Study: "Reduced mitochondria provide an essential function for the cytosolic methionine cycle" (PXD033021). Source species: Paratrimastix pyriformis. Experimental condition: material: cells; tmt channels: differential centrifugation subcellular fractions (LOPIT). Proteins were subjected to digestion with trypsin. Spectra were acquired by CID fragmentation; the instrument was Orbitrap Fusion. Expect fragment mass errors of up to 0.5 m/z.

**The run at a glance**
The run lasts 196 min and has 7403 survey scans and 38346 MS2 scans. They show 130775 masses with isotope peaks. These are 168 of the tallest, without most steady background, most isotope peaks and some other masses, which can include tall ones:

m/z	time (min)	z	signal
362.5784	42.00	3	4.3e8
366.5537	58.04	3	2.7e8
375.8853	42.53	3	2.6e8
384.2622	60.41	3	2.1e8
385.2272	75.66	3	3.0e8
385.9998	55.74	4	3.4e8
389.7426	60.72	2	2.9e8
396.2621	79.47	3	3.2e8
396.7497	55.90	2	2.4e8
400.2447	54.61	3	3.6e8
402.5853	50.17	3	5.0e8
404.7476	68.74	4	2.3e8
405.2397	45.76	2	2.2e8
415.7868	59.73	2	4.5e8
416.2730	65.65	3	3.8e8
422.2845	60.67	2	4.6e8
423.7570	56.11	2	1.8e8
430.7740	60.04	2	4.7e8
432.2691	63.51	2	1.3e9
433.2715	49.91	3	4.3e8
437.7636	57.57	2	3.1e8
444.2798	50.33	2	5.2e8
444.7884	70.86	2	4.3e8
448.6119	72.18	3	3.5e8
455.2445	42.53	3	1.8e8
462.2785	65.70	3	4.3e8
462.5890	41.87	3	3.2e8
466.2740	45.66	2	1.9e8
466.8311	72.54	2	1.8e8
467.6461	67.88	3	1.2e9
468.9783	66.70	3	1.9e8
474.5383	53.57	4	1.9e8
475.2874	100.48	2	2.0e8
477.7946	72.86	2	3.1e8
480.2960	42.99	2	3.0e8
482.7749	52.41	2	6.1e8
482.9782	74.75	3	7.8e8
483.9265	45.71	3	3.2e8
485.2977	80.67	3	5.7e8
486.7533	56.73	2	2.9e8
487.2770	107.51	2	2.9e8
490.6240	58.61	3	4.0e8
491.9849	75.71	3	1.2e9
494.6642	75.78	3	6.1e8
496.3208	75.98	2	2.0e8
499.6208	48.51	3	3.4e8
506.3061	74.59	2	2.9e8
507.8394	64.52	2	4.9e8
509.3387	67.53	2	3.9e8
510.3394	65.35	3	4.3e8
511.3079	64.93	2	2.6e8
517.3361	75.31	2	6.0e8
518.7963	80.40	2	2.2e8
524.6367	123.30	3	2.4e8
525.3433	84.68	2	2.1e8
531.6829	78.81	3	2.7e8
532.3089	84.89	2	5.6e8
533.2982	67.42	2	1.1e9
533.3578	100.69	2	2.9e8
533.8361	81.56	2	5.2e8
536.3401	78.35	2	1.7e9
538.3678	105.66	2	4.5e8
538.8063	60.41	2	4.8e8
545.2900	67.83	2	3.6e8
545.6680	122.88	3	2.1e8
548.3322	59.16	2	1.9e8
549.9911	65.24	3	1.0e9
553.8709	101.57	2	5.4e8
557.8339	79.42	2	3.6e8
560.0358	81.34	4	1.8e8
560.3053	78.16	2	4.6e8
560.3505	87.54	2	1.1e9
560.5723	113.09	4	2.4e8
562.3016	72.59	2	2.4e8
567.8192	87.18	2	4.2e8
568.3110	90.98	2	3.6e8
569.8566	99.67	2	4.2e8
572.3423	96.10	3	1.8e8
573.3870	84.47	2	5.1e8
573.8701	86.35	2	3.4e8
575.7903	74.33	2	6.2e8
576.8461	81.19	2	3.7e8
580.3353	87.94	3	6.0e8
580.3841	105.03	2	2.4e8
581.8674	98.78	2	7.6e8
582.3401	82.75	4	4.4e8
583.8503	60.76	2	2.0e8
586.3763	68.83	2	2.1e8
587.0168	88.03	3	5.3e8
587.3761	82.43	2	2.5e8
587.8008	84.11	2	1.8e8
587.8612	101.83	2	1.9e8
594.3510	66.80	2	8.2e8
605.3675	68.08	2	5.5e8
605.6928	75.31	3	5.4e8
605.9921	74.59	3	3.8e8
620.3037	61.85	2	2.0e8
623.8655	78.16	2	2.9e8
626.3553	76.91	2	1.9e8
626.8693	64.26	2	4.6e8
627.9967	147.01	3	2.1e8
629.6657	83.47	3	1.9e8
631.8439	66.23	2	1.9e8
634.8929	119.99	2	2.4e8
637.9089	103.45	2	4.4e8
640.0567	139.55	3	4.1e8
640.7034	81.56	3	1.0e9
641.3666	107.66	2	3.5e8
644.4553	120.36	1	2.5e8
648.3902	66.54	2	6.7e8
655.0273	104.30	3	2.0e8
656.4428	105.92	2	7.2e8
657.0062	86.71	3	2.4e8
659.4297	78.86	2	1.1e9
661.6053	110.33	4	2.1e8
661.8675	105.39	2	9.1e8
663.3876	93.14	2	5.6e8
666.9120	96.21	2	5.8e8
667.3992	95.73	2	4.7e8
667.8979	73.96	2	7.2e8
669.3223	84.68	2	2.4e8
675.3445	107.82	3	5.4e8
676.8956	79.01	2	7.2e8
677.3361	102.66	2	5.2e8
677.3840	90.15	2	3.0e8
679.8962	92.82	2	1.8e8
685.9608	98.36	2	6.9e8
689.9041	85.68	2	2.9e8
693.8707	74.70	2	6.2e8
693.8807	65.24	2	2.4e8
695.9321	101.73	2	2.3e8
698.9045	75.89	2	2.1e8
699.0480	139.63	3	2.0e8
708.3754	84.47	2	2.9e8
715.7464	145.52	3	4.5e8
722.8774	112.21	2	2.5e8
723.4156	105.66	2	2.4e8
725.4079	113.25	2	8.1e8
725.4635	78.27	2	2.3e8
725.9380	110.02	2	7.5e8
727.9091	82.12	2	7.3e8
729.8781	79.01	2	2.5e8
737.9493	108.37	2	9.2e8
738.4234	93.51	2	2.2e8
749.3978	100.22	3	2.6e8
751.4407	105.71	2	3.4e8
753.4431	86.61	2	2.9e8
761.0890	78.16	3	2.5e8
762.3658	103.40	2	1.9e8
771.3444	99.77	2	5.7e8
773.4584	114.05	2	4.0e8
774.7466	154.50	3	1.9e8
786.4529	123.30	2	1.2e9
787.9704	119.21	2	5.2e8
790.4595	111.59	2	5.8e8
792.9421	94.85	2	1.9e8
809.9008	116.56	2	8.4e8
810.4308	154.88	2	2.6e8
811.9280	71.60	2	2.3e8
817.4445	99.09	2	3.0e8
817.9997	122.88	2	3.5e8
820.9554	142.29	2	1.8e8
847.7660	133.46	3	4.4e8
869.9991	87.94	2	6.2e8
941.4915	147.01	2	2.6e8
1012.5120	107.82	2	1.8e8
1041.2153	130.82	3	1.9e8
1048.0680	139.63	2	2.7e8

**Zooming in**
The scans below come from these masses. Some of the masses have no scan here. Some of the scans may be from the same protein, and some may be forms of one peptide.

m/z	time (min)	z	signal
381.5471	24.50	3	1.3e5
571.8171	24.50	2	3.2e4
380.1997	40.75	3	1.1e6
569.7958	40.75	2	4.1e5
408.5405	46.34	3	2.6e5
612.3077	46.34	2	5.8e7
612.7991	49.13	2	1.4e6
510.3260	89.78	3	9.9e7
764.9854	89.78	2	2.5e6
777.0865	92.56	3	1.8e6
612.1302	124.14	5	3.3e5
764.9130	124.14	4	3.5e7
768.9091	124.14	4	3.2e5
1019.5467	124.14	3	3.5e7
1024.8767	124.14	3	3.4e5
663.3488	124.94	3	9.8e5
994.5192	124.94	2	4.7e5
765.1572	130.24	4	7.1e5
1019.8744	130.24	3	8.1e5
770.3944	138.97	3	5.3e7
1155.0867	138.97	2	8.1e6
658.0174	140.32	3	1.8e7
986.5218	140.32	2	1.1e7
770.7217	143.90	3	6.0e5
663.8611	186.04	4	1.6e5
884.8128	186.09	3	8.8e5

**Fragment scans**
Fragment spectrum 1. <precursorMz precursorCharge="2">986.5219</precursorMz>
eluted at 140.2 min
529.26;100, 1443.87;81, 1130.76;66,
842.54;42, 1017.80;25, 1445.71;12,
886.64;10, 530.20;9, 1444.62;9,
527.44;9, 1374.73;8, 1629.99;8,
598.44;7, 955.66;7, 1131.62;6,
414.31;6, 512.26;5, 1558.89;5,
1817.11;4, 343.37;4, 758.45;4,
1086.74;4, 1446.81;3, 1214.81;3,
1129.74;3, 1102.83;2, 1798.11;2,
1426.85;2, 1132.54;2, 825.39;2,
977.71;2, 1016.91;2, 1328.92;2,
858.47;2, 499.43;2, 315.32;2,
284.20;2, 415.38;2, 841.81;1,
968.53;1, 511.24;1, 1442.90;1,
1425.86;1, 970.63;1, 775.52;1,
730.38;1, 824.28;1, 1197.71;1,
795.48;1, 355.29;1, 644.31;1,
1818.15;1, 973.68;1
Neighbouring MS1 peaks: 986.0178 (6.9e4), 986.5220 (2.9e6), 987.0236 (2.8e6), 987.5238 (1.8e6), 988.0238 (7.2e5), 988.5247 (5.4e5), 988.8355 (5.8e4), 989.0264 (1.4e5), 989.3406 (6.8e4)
Suggested sequence: (+229.16)-LALAC(+57.02)QMIPTDPWAR [99%]
Protein: Citrate lyase alpha chain (PAPYR_9652, A0ABQ8U7X2)
Peak assignments: y4 (529.26) | b11 (1443.87) | b8 (1130.76) | y7 (842.54) | b7 (1017.80) | y12 (1445.71) | b6 (886.64) | y4 M+1 (530.20) | b3 (527.44) | y11 (1374.73) | y14 (1629.99) | b4 (598.44) | y8 (955.66) | b8 M+1 (1131.62) | y4-NH3 (512.26) | y13 (1558.89) | b1 (343.37) | b5 (758.45) | y9 (1086.74) | y12 M+1 (1446.81) | y10 (1214.81) | a8 (1102.83) | b14 (1798.11) | b11-NH3 (1426.85) | b10 (1328.92)

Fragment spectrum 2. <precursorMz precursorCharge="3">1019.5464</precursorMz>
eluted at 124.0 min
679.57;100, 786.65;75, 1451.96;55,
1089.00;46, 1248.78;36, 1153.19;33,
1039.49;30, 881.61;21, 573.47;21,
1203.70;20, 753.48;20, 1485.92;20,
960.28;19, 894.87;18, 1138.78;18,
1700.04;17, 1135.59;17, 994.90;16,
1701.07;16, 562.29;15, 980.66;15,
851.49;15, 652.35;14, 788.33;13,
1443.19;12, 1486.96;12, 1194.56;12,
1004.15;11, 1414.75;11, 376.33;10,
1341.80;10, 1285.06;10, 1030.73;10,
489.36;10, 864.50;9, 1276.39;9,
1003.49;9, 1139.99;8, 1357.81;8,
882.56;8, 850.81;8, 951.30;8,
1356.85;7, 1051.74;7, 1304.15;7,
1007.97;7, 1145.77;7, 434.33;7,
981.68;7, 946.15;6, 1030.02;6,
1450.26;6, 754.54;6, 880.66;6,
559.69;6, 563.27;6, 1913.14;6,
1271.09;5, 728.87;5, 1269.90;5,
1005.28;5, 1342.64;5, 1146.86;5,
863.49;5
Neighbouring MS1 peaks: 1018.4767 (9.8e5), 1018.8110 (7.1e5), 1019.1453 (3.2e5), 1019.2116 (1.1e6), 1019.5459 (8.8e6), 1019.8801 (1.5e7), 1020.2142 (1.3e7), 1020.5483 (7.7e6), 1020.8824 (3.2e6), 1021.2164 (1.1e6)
Suggested sequence: (+229.16)-GFQPEK(+229.16)PDVDESMSAVQTYLK(+229.16) [99%]
Protein: Citrate lyase alpha chain (PAPYR_9652, A0ABQ8U7X2)
Peak assignments: b10²⁺ (786.65) | b16²⁺ (1089.00) | b15²⁺ (1039.49) | y5 (881.61) | b6²⁺ (573.47) | y4 (753.48) | y11 (1485.92) | b13²⁺ (960.28) | b12²⁺ (894.87) | y8 (1138.78) | y13 (1700.04) | y16²⁺ (1135.59) | b3 (562.29) | y6 (980.66) | y3 (652.35) | b5 (788.33) | y11 M+1 (1486.96) | b18-H2O²⁺ or b18-NH3²⁺ (1194.56) | y1 (376.33) | b19²⁺ (1285.06) | y2 (489.36) | y5-NH3 (864.50) | b14²⁺ (1003.49) | b8 (1357.81) | y5 M+1 (882.56) | y10 (1356.85) | y7 (1051.74) | b6 (1145.77) | b2 (434.33) | y6 M+1 (981.68) | b15-H2O²⁺ (1030.02) | y4 M+1 (754.54) | b3 M+1 (563.27) | b9²⁺ (728.87) | y9 (1269.90) | b6 M+1 (1146.86) | y5-H2O (863.49)

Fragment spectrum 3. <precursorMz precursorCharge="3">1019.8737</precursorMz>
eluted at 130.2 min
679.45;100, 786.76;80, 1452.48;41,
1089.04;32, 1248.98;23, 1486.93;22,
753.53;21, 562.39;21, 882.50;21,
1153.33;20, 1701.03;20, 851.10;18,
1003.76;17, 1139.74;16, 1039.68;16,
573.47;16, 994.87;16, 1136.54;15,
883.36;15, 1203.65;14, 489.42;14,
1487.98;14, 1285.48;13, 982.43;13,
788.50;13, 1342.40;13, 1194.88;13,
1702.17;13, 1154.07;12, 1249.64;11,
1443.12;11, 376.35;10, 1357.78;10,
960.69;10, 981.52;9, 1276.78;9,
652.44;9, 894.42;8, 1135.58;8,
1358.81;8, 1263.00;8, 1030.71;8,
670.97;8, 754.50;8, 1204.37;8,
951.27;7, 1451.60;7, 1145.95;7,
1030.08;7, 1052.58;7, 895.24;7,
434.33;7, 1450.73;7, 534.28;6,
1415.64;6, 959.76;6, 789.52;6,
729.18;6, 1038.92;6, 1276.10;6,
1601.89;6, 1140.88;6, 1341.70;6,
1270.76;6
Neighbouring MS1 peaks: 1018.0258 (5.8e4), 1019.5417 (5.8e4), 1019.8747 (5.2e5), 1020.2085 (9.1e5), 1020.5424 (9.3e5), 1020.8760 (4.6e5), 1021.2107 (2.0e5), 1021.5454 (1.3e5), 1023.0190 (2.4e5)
Compared with scan 2, the neutral mass is about 0.98 Da heavier. Shared peaks include scan 2's b14²⁺, b16²⁺, b19²⁺, y1, y2, y3, y4 and y16²⁺.
Suggested sequence: (+229.16)-GFQPEK(+229.16)PDVDESMSAVQ(+0.98)TYLK(+229.16) [98%]
Protein: Citrate lyase alpha chain (PAPYR_9652, A0ABQ8U7X2)
Peak assignments: y10²⁺ or b8²⁺ (679.45) | b10²⁺ (786.76) | b16²⁺ (1089.04) | y18²⁺ (1248.98) | y11 (1486.93) | y4 (753.53) | b3 (562.39) | y5 (882.50) | b17²⁺ (1153.33) | y13 or b11 (1701.03) | y13²⁺ or b11²⁺ (851.10) | b14²⁺ (1003.76) | y8 (1139.74) | b6²⁺ (573.47) | y5 M+1 (883.36) | b18²⁺ (1203.65) | y2 (489.42) | y11 M+1 (1487.98) | b19²⁺ (1285.48) | b5 (788.50) | b18-H2O²⁺ (1194.88) | y1 (376.35) | y10 or b8 (1357.78) | y6 (981.52) | y3 (652.44) | b12²⁺ (894.42) | y16²⁺ (1135.58) | y4 M+1 (754.50) | b13-H2O²⁺ (951.27) | b15-H2O²⁺ (1030.08) | y7 (1052.58) | b2 (434.33) | b5 M+1 (789.52) | b9²⁺ (729.18) | y12 (1601.89) | y8 M+1 (1140.88) | b20²⁺ (1341.70) | y9 (1270.76)

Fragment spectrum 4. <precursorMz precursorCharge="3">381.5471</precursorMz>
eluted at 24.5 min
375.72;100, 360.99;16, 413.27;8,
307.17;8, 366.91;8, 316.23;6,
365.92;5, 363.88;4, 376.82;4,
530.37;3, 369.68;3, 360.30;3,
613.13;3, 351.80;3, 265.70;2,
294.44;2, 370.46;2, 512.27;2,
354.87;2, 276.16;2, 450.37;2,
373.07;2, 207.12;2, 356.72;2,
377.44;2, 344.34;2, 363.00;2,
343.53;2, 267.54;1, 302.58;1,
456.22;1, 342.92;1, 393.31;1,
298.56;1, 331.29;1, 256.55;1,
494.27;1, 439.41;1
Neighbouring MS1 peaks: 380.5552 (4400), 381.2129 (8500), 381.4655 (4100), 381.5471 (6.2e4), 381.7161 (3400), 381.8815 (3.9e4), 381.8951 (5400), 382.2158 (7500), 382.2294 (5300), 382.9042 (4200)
Suggested sequence: (+229.16)-YHTVHTR [99%]
Protein: RNA polymerase II-associated factor 1 (PAPYR_7468, A0ABQ8UD46)
Peak assignments: y3 (413.27) | y5²⁺ (307.17) | y6-H2O²⁺ (366.91) | b3²⁺ (316.23) | b4²⁺ (365.92) | b2 (530.37) | b2²⁺ (265.70)

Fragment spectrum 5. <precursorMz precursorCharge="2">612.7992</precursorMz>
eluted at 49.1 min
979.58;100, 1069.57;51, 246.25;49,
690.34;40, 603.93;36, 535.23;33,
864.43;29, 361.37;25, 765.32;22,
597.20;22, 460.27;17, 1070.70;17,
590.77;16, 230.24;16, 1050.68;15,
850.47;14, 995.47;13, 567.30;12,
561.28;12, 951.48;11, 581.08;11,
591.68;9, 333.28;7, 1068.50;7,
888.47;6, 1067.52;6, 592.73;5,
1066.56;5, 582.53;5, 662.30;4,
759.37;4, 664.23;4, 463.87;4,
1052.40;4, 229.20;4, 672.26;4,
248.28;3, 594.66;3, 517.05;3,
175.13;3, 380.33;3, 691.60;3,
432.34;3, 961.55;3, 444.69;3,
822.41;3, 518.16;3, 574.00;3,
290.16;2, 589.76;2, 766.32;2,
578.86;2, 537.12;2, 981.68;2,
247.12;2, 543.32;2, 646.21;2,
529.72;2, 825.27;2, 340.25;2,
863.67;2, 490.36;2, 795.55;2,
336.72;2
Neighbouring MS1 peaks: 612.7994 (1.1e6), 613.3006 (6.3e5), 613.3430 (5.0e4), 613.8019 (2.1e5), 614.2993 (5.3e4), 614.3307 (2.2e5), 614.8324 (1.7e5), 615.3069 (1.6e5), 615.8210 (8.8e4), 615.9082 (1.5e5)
Suggested sequence: (+229.16)-MVTEC(+57.02)Q(+0.98)AR [99%]
Protein: Citrate lyase alpha chain (PAPYR_9652, A0ABQ8U7X2)
Peak assignments: b6 (979.58) | y2 (246.25) | b4 (690.34) | p-H2O²⁺ (603.93) | y4 (535.23) | y7 (864.43) | b1 (361.37) | y6 (765.32) | b2 (460.27) | b7 (1050.68) | b5 (850.47) | b3 (561.28) | a6 (951.48) | a1 (333.28) | y5 (664.23) | y2-NH3 (229.20) | y1 (175.13) | a2 (432.34) | b6-H2O (961.55) | a5 (822.41) | y6 M+1 (766.32) | b3-H2O (543.32)

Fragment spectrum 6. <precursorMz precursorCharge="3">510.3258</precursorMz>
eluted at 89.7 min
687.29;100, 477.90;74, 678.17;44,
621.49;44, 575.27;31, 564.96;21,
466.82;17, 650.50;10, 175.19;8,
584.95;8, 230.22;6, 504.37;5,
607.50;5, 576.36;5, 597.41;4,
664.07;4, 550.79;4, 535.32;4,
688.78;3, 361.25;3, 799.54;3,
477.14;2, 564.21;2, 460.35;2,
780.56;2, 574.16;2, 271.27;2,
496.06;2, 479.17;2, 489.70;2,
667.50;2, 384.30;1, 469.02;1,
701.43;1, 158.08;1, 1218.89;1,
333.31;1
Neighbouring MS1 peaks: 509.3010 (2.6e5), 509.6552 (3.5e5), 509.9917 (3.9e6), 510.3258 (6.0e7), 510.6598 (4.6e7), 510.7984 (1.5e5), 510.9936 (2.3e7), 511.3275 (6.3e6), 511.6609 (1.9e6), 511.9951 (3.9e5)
Suggested sequence: (+229.16)-MVDK(+229.16)PVLLR [99%]
Protein: Citrate lyase alpha chain (PAPYR_9652, A0ABQ8U7X2)
Peak assignments: y6²⁺ (477.90) | b8²⁺ (678.17) | b7²⁺ (621.49) | b3 (575.27) | b6²⁺ (564.96) | b4²⁺ (466.82) | y1 (175.19) | y8²⁺ (584.95) | p-H2O³⁺ (504.37) | b3 M+1 (576.36) | y5 (597.41) | y7²⁺ (535.32) | b1 (361.25) | b2 (460.35)

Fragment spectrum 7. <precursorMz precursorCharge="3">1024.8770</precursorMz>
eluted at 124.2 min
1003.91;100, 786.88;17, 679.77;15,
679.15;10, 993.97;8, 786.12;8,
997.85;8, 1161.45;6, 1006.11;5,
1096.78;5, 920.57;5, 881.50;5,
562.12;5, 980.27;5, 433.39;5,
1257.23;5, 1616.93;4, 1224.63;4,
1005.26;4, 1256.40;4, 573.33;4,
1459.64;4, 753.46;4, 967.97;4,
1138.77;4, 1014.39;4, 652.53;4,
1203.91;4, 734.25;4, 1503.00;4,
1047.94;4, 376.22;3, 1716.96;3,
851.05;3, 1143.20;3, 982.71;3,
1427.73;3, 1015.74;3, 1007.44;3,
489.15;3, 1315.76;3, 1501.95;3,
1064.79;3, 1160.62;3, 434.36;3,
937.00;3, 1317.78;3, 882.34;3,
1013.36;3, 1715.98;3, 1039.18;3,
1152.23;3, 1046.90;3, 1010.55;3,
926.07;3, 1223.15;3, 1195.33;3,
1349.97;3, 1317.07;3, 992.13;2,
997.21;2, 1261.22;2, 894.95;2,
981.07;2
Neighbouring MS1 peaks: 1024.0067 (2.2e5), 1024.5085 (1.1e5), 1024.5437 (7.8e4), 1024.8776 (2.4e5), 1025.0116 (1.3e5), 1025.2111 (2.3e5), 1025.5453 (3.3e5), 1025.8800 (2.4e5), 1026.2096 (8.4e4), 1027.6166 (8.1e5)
Relative to scan 2, this peptide measures about 15.99 Da heavier. Shared peaks include that scan's b6²⁺, b10²⁺, y1, y3, y4, y5 and y8. Shifted by that mass, divided by the ion's charge: scan 2's b13²⁺ to 967.97, b16²⁺ to 1096.78, y11 to 1501.95, y13 to 1715.98, y16²⁺ to 1143.20.
Suggested sequence: (+229.16)-GFQPEK(+229.16)PDVDESM(+15.99)SAVQTYLK(+229.16) [99%]
Protein: Citrate lyase alpha chain (PAPYR_9652, A0ABQ8U7X2)
Peak assignments: b10²⁺ (786.88) | b8²⁺ (679.77) | b16²⁺ (1096.78) | y5 (881.50) | y12 (1616.93) | b7-H2O (1224.63) | y18²⁺ (1256.40) | b6²⁺ (573.33) | y4 (753.46) | b13²⁺ (967.97) | y8 (1138.77) | y3 (652.53) | y11 M+1 (1503.00) | y1 (376.22) | y13 M+1 (1716.96) | b11²⁺ (851.05) | y16²⁺ (1143.20) | y11 (1501.95) | b17²⁺ (1160.62) | y5 M+1 (882.34) | y13 (1715.98)

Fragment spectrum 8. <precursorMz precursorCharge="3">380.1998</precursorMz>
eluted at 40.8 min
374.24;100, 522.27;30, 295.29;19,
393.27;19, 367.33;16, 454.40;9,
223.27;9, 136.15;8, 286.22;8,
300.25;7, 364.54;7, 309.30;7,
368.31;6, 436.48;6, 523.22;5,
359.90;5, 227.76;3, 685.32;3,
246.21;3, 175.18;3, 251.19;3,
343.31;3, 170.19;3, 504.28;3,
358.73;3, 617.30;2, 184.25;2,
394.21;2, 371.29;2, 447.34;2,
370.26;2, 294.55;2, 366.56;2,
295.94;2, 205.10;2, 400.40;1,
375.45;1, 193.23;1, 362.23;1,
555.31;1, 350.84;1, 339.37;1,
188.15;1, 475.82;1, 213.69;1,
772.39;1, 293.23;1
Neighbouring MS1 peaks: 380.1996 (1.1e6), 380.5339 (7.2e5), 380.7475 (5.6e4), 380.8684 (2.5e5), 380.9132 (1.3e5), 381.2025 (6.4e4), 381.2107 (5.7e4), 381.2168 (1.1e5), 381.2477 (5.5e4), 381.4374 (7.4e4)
Suggested sequence: (+229.16)-HSYEFAR [99%]
Protein: RNA polymerase II-associated factor 1 (PAPYR_7468, A0ABQ8UD46)
Peak assignments: y4 (522.27) | y3 (393.27) | b1 (367.33) | b2 (454.40) | imm Y (136.15) | b3²⁺ (309.30) | y4 M+1 (523.22) | b2²⁺ (227.76) | y5 (685.32) | y2 (246.21) | y1 (175.18) | y5²⁺ (343.31) | y4-H2O (504.28) | b3 (617.30) | b1²⁺ (184.25) | y3 M+1 (394.21) | b5²⁺ (447.34) | y6 (772.39)

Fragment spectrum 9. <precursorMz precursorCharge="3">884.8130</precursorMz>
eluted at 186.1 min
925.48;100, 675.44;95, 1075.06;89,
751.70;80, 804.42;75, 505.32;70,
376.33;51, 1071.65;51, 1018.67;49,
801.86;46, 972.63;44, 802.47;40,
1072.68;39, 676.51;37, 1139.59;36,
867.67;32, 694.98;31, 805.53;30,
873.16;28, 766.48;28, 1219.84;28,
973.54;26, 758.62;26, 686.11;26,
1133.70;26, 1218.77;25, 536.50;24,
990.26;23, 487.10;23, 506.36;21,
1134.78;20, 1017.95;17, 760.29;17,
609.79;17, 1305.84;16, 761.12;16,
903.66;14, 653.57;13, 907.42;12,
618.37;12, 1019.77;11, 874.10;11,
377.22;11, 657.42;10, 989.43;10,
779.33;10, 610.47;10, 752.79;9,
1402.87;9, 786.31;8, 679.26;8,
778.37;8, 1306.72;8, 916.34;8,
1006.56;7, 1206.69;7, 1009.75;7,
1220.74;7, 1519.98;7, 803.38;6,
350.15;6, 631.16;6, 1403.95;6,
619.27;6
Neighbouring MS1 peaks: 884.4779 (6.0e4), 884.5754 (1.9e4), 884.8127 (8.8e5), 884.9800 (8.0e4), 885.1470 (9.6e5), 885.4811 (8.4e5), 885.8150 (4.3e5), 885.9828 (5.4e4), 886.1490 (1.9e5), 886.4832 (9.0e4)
Suggested sequence: (+229.16)-GIQMVDVVFSTLDDVEGLEK(+229.16) [99%]
Protein: Citrate lyase alpha chain (PAPYR_9652, A0ABQ8U7X2)
Peak assignments: b15²⁺ (925.48) | y4 (675.44) | b18²⁺ (1075.06) | b12-H2O²⁺ (751.70) | y5 (804.42) | y2 (505.32) | y1 (376.33) | b8 (1071.65) | y7 (1018.67) | b7 (972.63) | b8 M+1 (1072.68) | y4 M+1 (676.51) | b11-H2O²⁺ (694.98) | y5 M+1 (805.53) | b7 M+1 (973.54) | b5 (758.62) | y8 (1133.70) | b9 (1218.77) | b8²⁺ (536.50) | y2 M+1 (506.36) | y8 M+1 (1134.78) | b17²⁺ (1017.95) | b12²⁺ (760.29) | b10 (1305.84) | y6 (903.66) | b10²⁺ (653.57) | y3 (618.37) | y7 M+1 (1019.77) | y1 M+1 (377.22) | y4-H2O (657.42) | b10 M+1 (1306.72) | b12 (1519.98) | y3 M+1 (619.27)

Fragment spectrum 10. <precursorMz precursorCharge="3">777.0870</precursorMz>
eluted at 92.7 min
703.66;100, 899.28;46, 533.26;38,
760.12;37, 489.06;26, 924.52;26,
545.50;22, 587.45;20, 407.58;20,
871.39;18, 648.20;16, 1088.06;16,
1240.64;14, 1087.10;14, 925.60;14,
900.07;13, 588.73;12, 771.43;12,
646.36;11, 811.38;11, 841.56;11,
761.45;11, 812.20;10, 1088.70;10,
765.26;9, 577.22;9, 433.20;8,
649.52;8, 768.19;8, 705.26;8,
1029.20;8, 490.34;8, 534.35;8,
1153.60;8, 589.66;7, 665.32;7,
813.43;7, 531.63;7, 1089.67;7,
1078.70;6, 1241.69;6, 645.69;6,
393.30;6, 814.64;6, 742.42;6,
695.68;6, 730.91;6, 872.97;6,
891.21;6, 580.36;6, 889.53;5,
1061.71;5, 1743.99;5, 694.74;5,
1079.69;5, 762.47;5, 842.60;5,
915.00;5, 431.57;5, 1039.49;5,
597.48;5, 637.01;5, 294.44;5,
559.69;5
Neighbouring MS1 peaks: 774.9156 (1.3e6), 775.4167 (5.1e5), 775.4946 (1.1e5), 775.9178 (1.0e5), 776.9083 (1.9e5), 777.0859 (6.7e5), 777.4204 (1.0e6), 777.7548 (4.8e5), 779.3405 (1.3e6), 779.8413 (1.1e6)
Suggested sequence: (+229.16)-K(+229.16)PEYLSNDLYDTSAVR [99%]
Protein: RNA polymerase II-associated factor 1 (PAPYR_7468, A0ABQ8UD46)
Peak assignments: b8²⁺ (703.66) | b11²⁺ (899.28) | y5 (533.26) | b9²⁺ (760.12) | b4²⁺ (489.06) | y8 (924.52) | b5²⁺ (545.50) | b1 (587.45) | b3²⁺ (407.58) | y6 (648.20) | y11 (1240.64) | y8 M+1 (925.60) | b6²⁺ (588.73) | p-H2O³⁺ (771.43) | b7²⁺ (646.36) | y7 (811.38) | b10²⁺ (841.56) | y10²⁺ (577.22) | y5 M+1 (534.35) | y10 (1153.60) | b5 (1089.67) | y11 M+1 (1241.69) | a5 (1061.71) | y9 (1039.49) | b1²⁺ (294.44)

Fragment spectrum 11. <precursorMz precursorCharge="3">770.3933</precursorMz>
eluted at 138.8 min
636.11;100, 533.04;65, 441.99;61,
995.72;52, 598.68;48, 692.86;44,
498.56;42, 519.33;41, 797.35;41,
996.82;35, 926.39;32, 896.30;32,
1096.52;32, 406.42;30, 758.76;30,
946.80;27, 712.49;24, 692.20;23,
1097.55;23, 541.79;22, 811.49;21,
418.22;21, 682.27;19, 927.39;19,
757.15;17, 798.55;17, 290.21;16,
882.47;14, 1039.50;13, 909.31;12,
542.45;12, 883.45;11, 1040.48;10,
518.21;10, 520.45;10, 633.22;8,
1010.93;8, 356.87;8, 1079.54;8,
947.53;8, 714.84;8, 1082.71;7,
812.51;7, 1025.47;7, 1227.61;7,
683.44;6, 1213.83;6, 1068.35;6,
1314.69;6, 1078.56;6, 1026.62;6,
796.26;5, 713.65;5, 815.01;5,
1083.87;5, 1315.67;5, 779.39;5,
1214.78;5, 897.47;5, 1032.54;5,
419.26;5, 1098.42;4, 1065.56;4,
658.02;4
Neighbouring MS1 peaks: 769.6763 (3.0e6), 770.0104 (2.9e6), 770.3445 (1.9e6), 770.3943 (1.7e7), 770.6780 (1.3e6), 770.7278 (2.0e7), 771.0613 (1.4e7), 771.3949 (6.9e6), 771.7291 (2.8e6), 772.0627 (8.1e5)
Suggested sequence: (+229.16)-ASPNIVAISMGLEDYTQDR [99%]
Protein: Citrate lyase alpha chain (PAPYR_9652, A0ABQ8U7X2)
Peak assignments: b11²⁺ (636.11) | b9-H2O²⁺ (533.04) | b7²⁺ (441.99) | b8 (995.72) | b10-H2O²⁺ (598.68) | b12²⁺ (692.86) | b8²⁺ (498.56) | y4 (519.33) | y6 (797.35) | b8 M+1 (996.82) | y7 (926.39) | b15²⁺ (896.30) | y9 (1096.52) | b6²⁺ (406.42) | b16²⁺ (946.80) | b5 (712.49) | y9 M+1 (1097.55) | b9²⁺ (541.79) | b6 (811.49) | y3 (418.22) | y5 (682.27) | y7 M+1 (927.39) | b13²⁺ (757.15) | y6 M+1 (798.55) | y2 (290.21) | b7 (882.47) | y8 (1039.50) | y7-NH3 (909.31) | y8 M+1 (1040.48) | y4 M+1 (520.45) | b17²⁺ (1010.93) | y9-NH3 (1079.54) | b9 (1082.71) | b6 M+1 (812.51) | y10 (1227.61) | b10 (1213.83) | y11 (1314.69) | y9-H2O (1078.56) | b5 M+1 (713.65) | b9 M+1 (1083.87) | y11 M+1 (1315.67) | y6-H2O (779.39) | b10 M+1 (1214.78) | y3 M+1 (419.26) | y11²⁺ (658.02)

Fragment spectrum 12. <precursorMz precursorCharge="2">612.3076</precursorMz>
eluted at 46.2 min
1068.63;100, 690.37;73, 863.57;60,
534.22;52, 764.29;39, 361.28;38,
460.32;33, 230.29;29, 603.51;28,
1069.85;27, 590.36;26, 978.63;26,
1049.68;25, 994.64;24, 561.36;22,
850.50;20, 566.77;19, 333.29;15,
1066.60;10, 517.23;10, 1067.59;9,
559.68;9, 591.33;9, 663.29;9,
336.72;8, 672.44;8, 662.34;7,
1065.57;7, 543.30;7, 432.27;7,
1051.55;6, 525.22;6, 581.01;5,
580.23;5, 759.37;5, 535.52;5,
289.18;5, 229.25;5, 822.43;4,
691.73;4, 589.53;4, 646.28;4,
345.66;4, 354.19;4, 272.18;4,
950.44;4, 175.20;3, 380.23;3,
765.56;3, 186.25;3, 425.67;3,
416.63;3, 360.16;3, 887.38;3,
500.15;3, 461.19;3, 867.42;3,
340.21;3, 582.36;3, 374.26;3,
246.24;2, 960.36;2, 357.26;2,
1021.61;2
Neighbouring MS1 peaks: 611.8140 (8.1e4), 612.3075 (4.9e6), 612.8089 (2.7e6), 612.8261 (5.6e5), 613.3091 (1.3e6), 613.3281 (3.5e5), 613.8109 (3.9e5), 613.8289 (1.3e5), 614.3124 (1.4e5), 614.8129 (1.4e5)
Compared with scan 5, this peptide measures about 0.98 Da lighter. Shared peaks include scan 5's b1, b2, b3, b4, b5, y1 and y2.
Suggested sequence: (+229.16)-MVTEC(+57.02)QAR [99%]
Protein: Citrate lyase alpha chain (PAPYR_9652, A0ABQ8U7X2)
Peak assignments: b4 (690.37) | y7 (863.57) | y4 (534.22) | y6 (764.29) | b1 (361.28) | b2 (460.32) | p-H2O²⁺ (603.51) | b6 (978.63) | b7 (1049.68) | b3 (561.36) | b5 (850.50) | a1 (333.29) | y4-NH3 (517.23) | y5 (663.29) | b4-H2O (672.44) | b3-H2O (543.30) | y2-NH3 (229.25) | a5 (822.43) | y5-NH3 (646.28) | y1 (175.20) | b2 M+1 (461.19) | y3 (374.26) | y2 (246.24) | b6-H2O (960.36) | y3-NH3 (357.26)

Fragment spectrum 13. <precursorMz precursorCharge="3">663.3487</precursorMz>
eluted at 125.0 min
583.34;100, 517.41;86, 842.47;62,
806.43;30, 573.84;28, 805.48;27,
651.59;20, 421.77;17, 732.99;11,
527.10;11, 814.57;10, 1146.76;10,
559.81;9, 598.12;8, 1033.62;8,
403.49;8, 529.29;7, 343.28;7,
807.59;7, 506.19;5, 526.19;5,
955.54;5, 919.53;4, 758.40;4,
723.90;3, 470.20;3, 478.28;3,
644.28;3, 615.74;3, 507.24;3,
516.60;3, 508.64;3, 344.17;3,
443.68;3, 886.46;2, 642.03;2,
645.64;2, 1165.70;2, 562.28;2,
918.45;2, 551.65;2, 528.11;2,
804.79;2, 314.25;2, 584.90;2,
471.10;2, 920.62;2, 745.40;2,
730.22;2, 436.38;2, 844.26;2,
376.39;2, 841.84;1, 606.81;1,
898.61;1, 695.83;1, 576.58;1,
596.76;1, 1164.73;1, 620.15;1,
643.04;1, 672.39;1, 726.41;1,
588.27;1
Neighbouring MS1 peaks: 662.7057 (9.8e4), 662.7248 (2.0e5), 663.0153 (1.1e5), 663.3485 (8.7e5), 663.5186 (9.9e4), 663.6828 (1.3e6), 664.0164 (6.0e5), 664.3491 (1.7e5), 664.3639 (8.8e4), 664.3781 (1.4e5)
Relative to scan 1, the neutral mass is about 16.00 Da heavier. Recurring here: that scan's b1, b5, b6, y4, y7 and y8. Moved by the same mass: that scan's b7 to 1033.62, b8 to 1146.76.
Suggested sequence: (+229.16)-LALAC(+57.02)QM(+15.99)IPTDPWAR [99%]
Protein: Citrate lyase alpha chain (PAPYR_9652, A0ABQ8U7X2)
Peak assignments: b7²⁺ (517.41) | y7 (842.47) | b8²⁺ (573.84) | y7²⁺ (421.77) | y14-H2O²⁺ (814.57) | b8 (1146.76) | b7 (1033.62) | y4 (529.29) | b1 (343.28) | y8 (955.54) | b5 (758.40) | y8²⁺ (478.28) | y5 (644.28) | y10²⁺ (615.74) | b6 (886.46)

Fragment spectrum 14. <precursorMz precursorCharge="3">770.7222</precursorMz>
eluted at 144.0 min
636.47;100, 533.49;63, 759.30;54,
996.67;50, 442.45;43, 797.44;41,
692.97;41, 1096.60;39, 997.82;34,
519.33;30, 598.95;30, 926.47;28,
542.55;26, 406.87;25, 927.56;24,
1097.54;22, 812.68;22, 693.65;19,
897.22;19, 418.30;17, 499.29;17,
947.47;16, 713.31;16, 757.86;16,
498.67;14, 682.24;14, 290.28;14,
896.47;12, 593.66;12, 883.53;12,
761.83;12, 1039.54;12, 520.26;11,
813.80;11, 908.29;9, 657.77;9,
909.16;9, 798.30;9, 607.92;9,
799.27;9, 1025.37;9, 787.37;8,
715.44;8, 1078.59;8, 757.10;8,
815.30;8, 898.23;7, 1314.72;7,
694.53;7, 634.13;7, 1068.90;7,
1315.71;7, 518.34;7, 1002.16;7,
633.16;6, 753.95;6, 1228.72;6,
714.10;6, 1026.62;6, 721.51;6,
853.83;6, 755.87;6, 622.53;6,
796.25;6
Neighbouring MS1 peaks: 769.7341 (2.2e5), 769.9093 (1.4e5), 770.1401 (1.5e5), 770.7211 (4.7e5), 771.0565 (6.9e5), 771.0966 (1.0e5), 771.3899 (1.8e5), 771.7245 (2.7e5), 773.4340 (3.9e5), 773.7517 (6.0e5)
Relative to scan 11, this peptide measures about 0.99 Da heavier. Shared peaks include scan 11's y3, y4, y6, y7, y8, y9, y11 and y11²⁺.
Suggested sequence: (+229.16)-ASPN(+0.98)IVAISMGLEDYTQDR [85%]; something else [15%]
Protein: Citrate lyase alpha chain (PAPYR_9652, A0ABQ8U7X2)
Peak assignments: b11²⁺ (636.47) | b9-H2O²⁺ (533.49) | b8 (996.67) | b7²⁺ (442.45) | y6 (797.44) | b12²⁺ (692.97) | y9 (1096.60) | b8 M+1 (997.82) | y4 (519.33) | b10-H2O²⁺ (598.95) | y7 (926.47) | b9²⁺ (542.55) | b6²⁺ (406.87) | y9 M+1 (1097.54) | b6 (812.68) | y3 (418.30) | b16²⁺ (947.47) | b13²⁺ (757.86) | y2 (290.28) | b15²⁺ (896.47) | b7 (883.53) | y8 (1039.54) | y4 M+1 (520.26) | b6 M+1 (813.80) | y11²⁺ (657.77) | y6 M+1 (798.30) | b10²⁺ (607.92) | y9-H2O (1078.59) | b14²⁺ (815.30) | y11 (1314.72) | b18²⁺ (1068.90) | y11 M+1 (1315.71) | b17-H2O²⁺ (1002.16)

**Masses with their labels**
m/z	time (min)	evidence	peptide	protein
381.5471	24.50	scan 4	(+229.16)-YHTVHTR	RNA polymerase II-associated factor 1 (A0ABQ8UD46)
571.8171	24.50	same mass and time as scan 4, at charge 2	(+229.16)-YHTVHTR	RNA polymerase II-associated factor 1 (A0ABQ8UD46)
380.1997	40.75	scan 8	(+229.16)-HSYEFAR	RNA polymerase II-associated factor 1 (A0ABQ8UD46)
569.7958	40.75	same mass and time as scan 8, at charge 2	(+229.16)-HSYEFAR	RNA polymerase II-associated factor 1 (A0ABQ8UD46)
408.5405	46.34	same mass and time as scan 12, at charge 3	(+229.16)-MVTEC(+57.02)QAR	Citrate lyase alpha chain (A0ABQ8U7X2)
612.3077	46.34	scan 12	(+229.16)-MVTEC(+57.02)QAR	Citrate lyase alpha chain (A0ABQ8U7X2)
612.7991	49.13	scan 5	(+229.16)-MVTEC(+57.02)Q(+0.98)AR	Citrate lyase alpha chain (A0ABQ8U7X2)
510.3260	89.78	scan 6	(+229.16)-MVDK(+229.16)PVLLR	Citrate lyase alpha chain (A0ABQ8U7X2)
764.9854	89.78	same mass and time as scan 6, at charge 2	(+229.16)-MVDK(+229.16)PVLLR	Citrate lyase alpha chain (A0ABQ8U7X2)
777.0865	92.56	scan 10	(+229.16)-K(+229.16)PEYLSNDLYDTSAVR	RNA polymerase II-associated factor 1 (A0ABQ8UD46)
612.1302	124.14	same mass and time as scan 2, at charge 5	(+229.16)-GFQPEK(+229.16)PDVDESMSAVQTYLK(+229.16)	Citrate lyase alpha chain (A0ABQ8U7X2)
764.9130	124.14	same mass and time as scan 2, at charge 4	(+229.16)-GFQPEK(+229.16)PDVDESMSAVQTYLK(+229.16)	Citrate lyase alpha chain (A0ABQ8U7X2)
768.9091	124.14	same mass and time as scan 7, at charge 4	(+229.16)-GFQPEK(+229.16)PDVDESM(+15.99)SAVQTYLK(+229.16)	Citrate lyase alpha chain (A0ABQ8U7X2)
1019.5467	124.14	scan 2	(+229.16)-GFQPEK(+229.16)PDVDESMSAVQTYLK(+229.16)	Citrate lyase alpha chain (A0ABQ8U7X2)
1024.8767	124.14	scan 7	(+229.16)-GFQPEK(+229.16)PDVDESM(+15.99)SAVQTYLK(+229.16)	Citrate lyase alpha chain (A0ABQ8U7X2)
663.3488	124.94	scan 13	(+229.16)-LALAC(+57.02)QM(+15.99)IPTDPWAR	Citrate lyase alpha chain (A0ABQ8U7X2)
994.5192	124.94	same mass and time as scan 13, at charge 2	(+229.16)-LALAC(+57.02)QM(+15.99)IPTDPWAR	Citrate lyase alpha chain (A0ABQ8U7X2)
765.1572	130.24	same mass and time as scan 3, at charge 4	(+229.16)-GFQPEK(+229.16)PDVDESMSAVQ(+0.98)TYLK(+229.16)	Citrate lyase alpha chain (A0ABQ8U7X2)
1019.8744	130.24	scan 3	(+229.16)-GFQPEK(+229.16)PDVDESMSAVQ(+0.98)TYLK(+229.16)	Citrate lyase alpha chain (A0ABQ8U7X2)
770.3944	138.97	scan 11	(+229.16)-ASPNIVAISMGLEDYTQDR	Citrate lyase alpha chain (A0ABQ8U7X2)
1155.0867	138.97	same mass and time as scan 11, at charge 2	(+229.16)-ASPNIVAISMGLEDYTQDR	Citrate lyase alpha chain (A0ABQ8U7X2)
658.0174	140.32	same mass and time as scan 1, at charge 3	(+229.16)-LALAC(+57.02)QMIPTDPWAR	Citrate lyase alpha chain (A0ABQ8U7X2)
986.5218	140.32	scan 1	(+229.16)-LALAC(+57.02)QMIPTDPWAR	Citrate lyase alpha chain (A0ABQ8U7X2)
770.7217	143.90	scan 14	(+229.16)-ASPN(+0.98)IVAISMGLEDYTQDR	Citrate lyase alpha chain (A0ABQ8U7X2)
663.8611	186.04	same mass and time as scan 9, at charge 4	(+229.16)-GIQMVDVVFSTLDDVEGLEK(+229.16)	Citrate lyase alpha chain (A0ABQ8U7X2)
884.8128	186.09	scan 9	(+229.16)-GIQMVDVVFSTLDDVEGLEK(+229.16)	Citrate lyase alpha chain (A0ABQ8U7X2)

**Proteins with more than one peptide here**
- Scans 1, 2, 3, 5, 6, 7, 9, 11, 12, 13 and 14: 6 peptides of Citrate lyase alpha chain (PAPYR_9652, A0ABQ8U7X2). These scans cover residues 838-856, 882-901, 928-948, 967-975 and 982-1004 of its 1005 residues.
- Scans 4, 8 and 10: 3 peptides of RNA polymerase II-associated factor 1 (PAPYR_7468, A0ABQ8UD46). These scans cover residues 117-132, 258-264 and 291-297 of its 430 residues.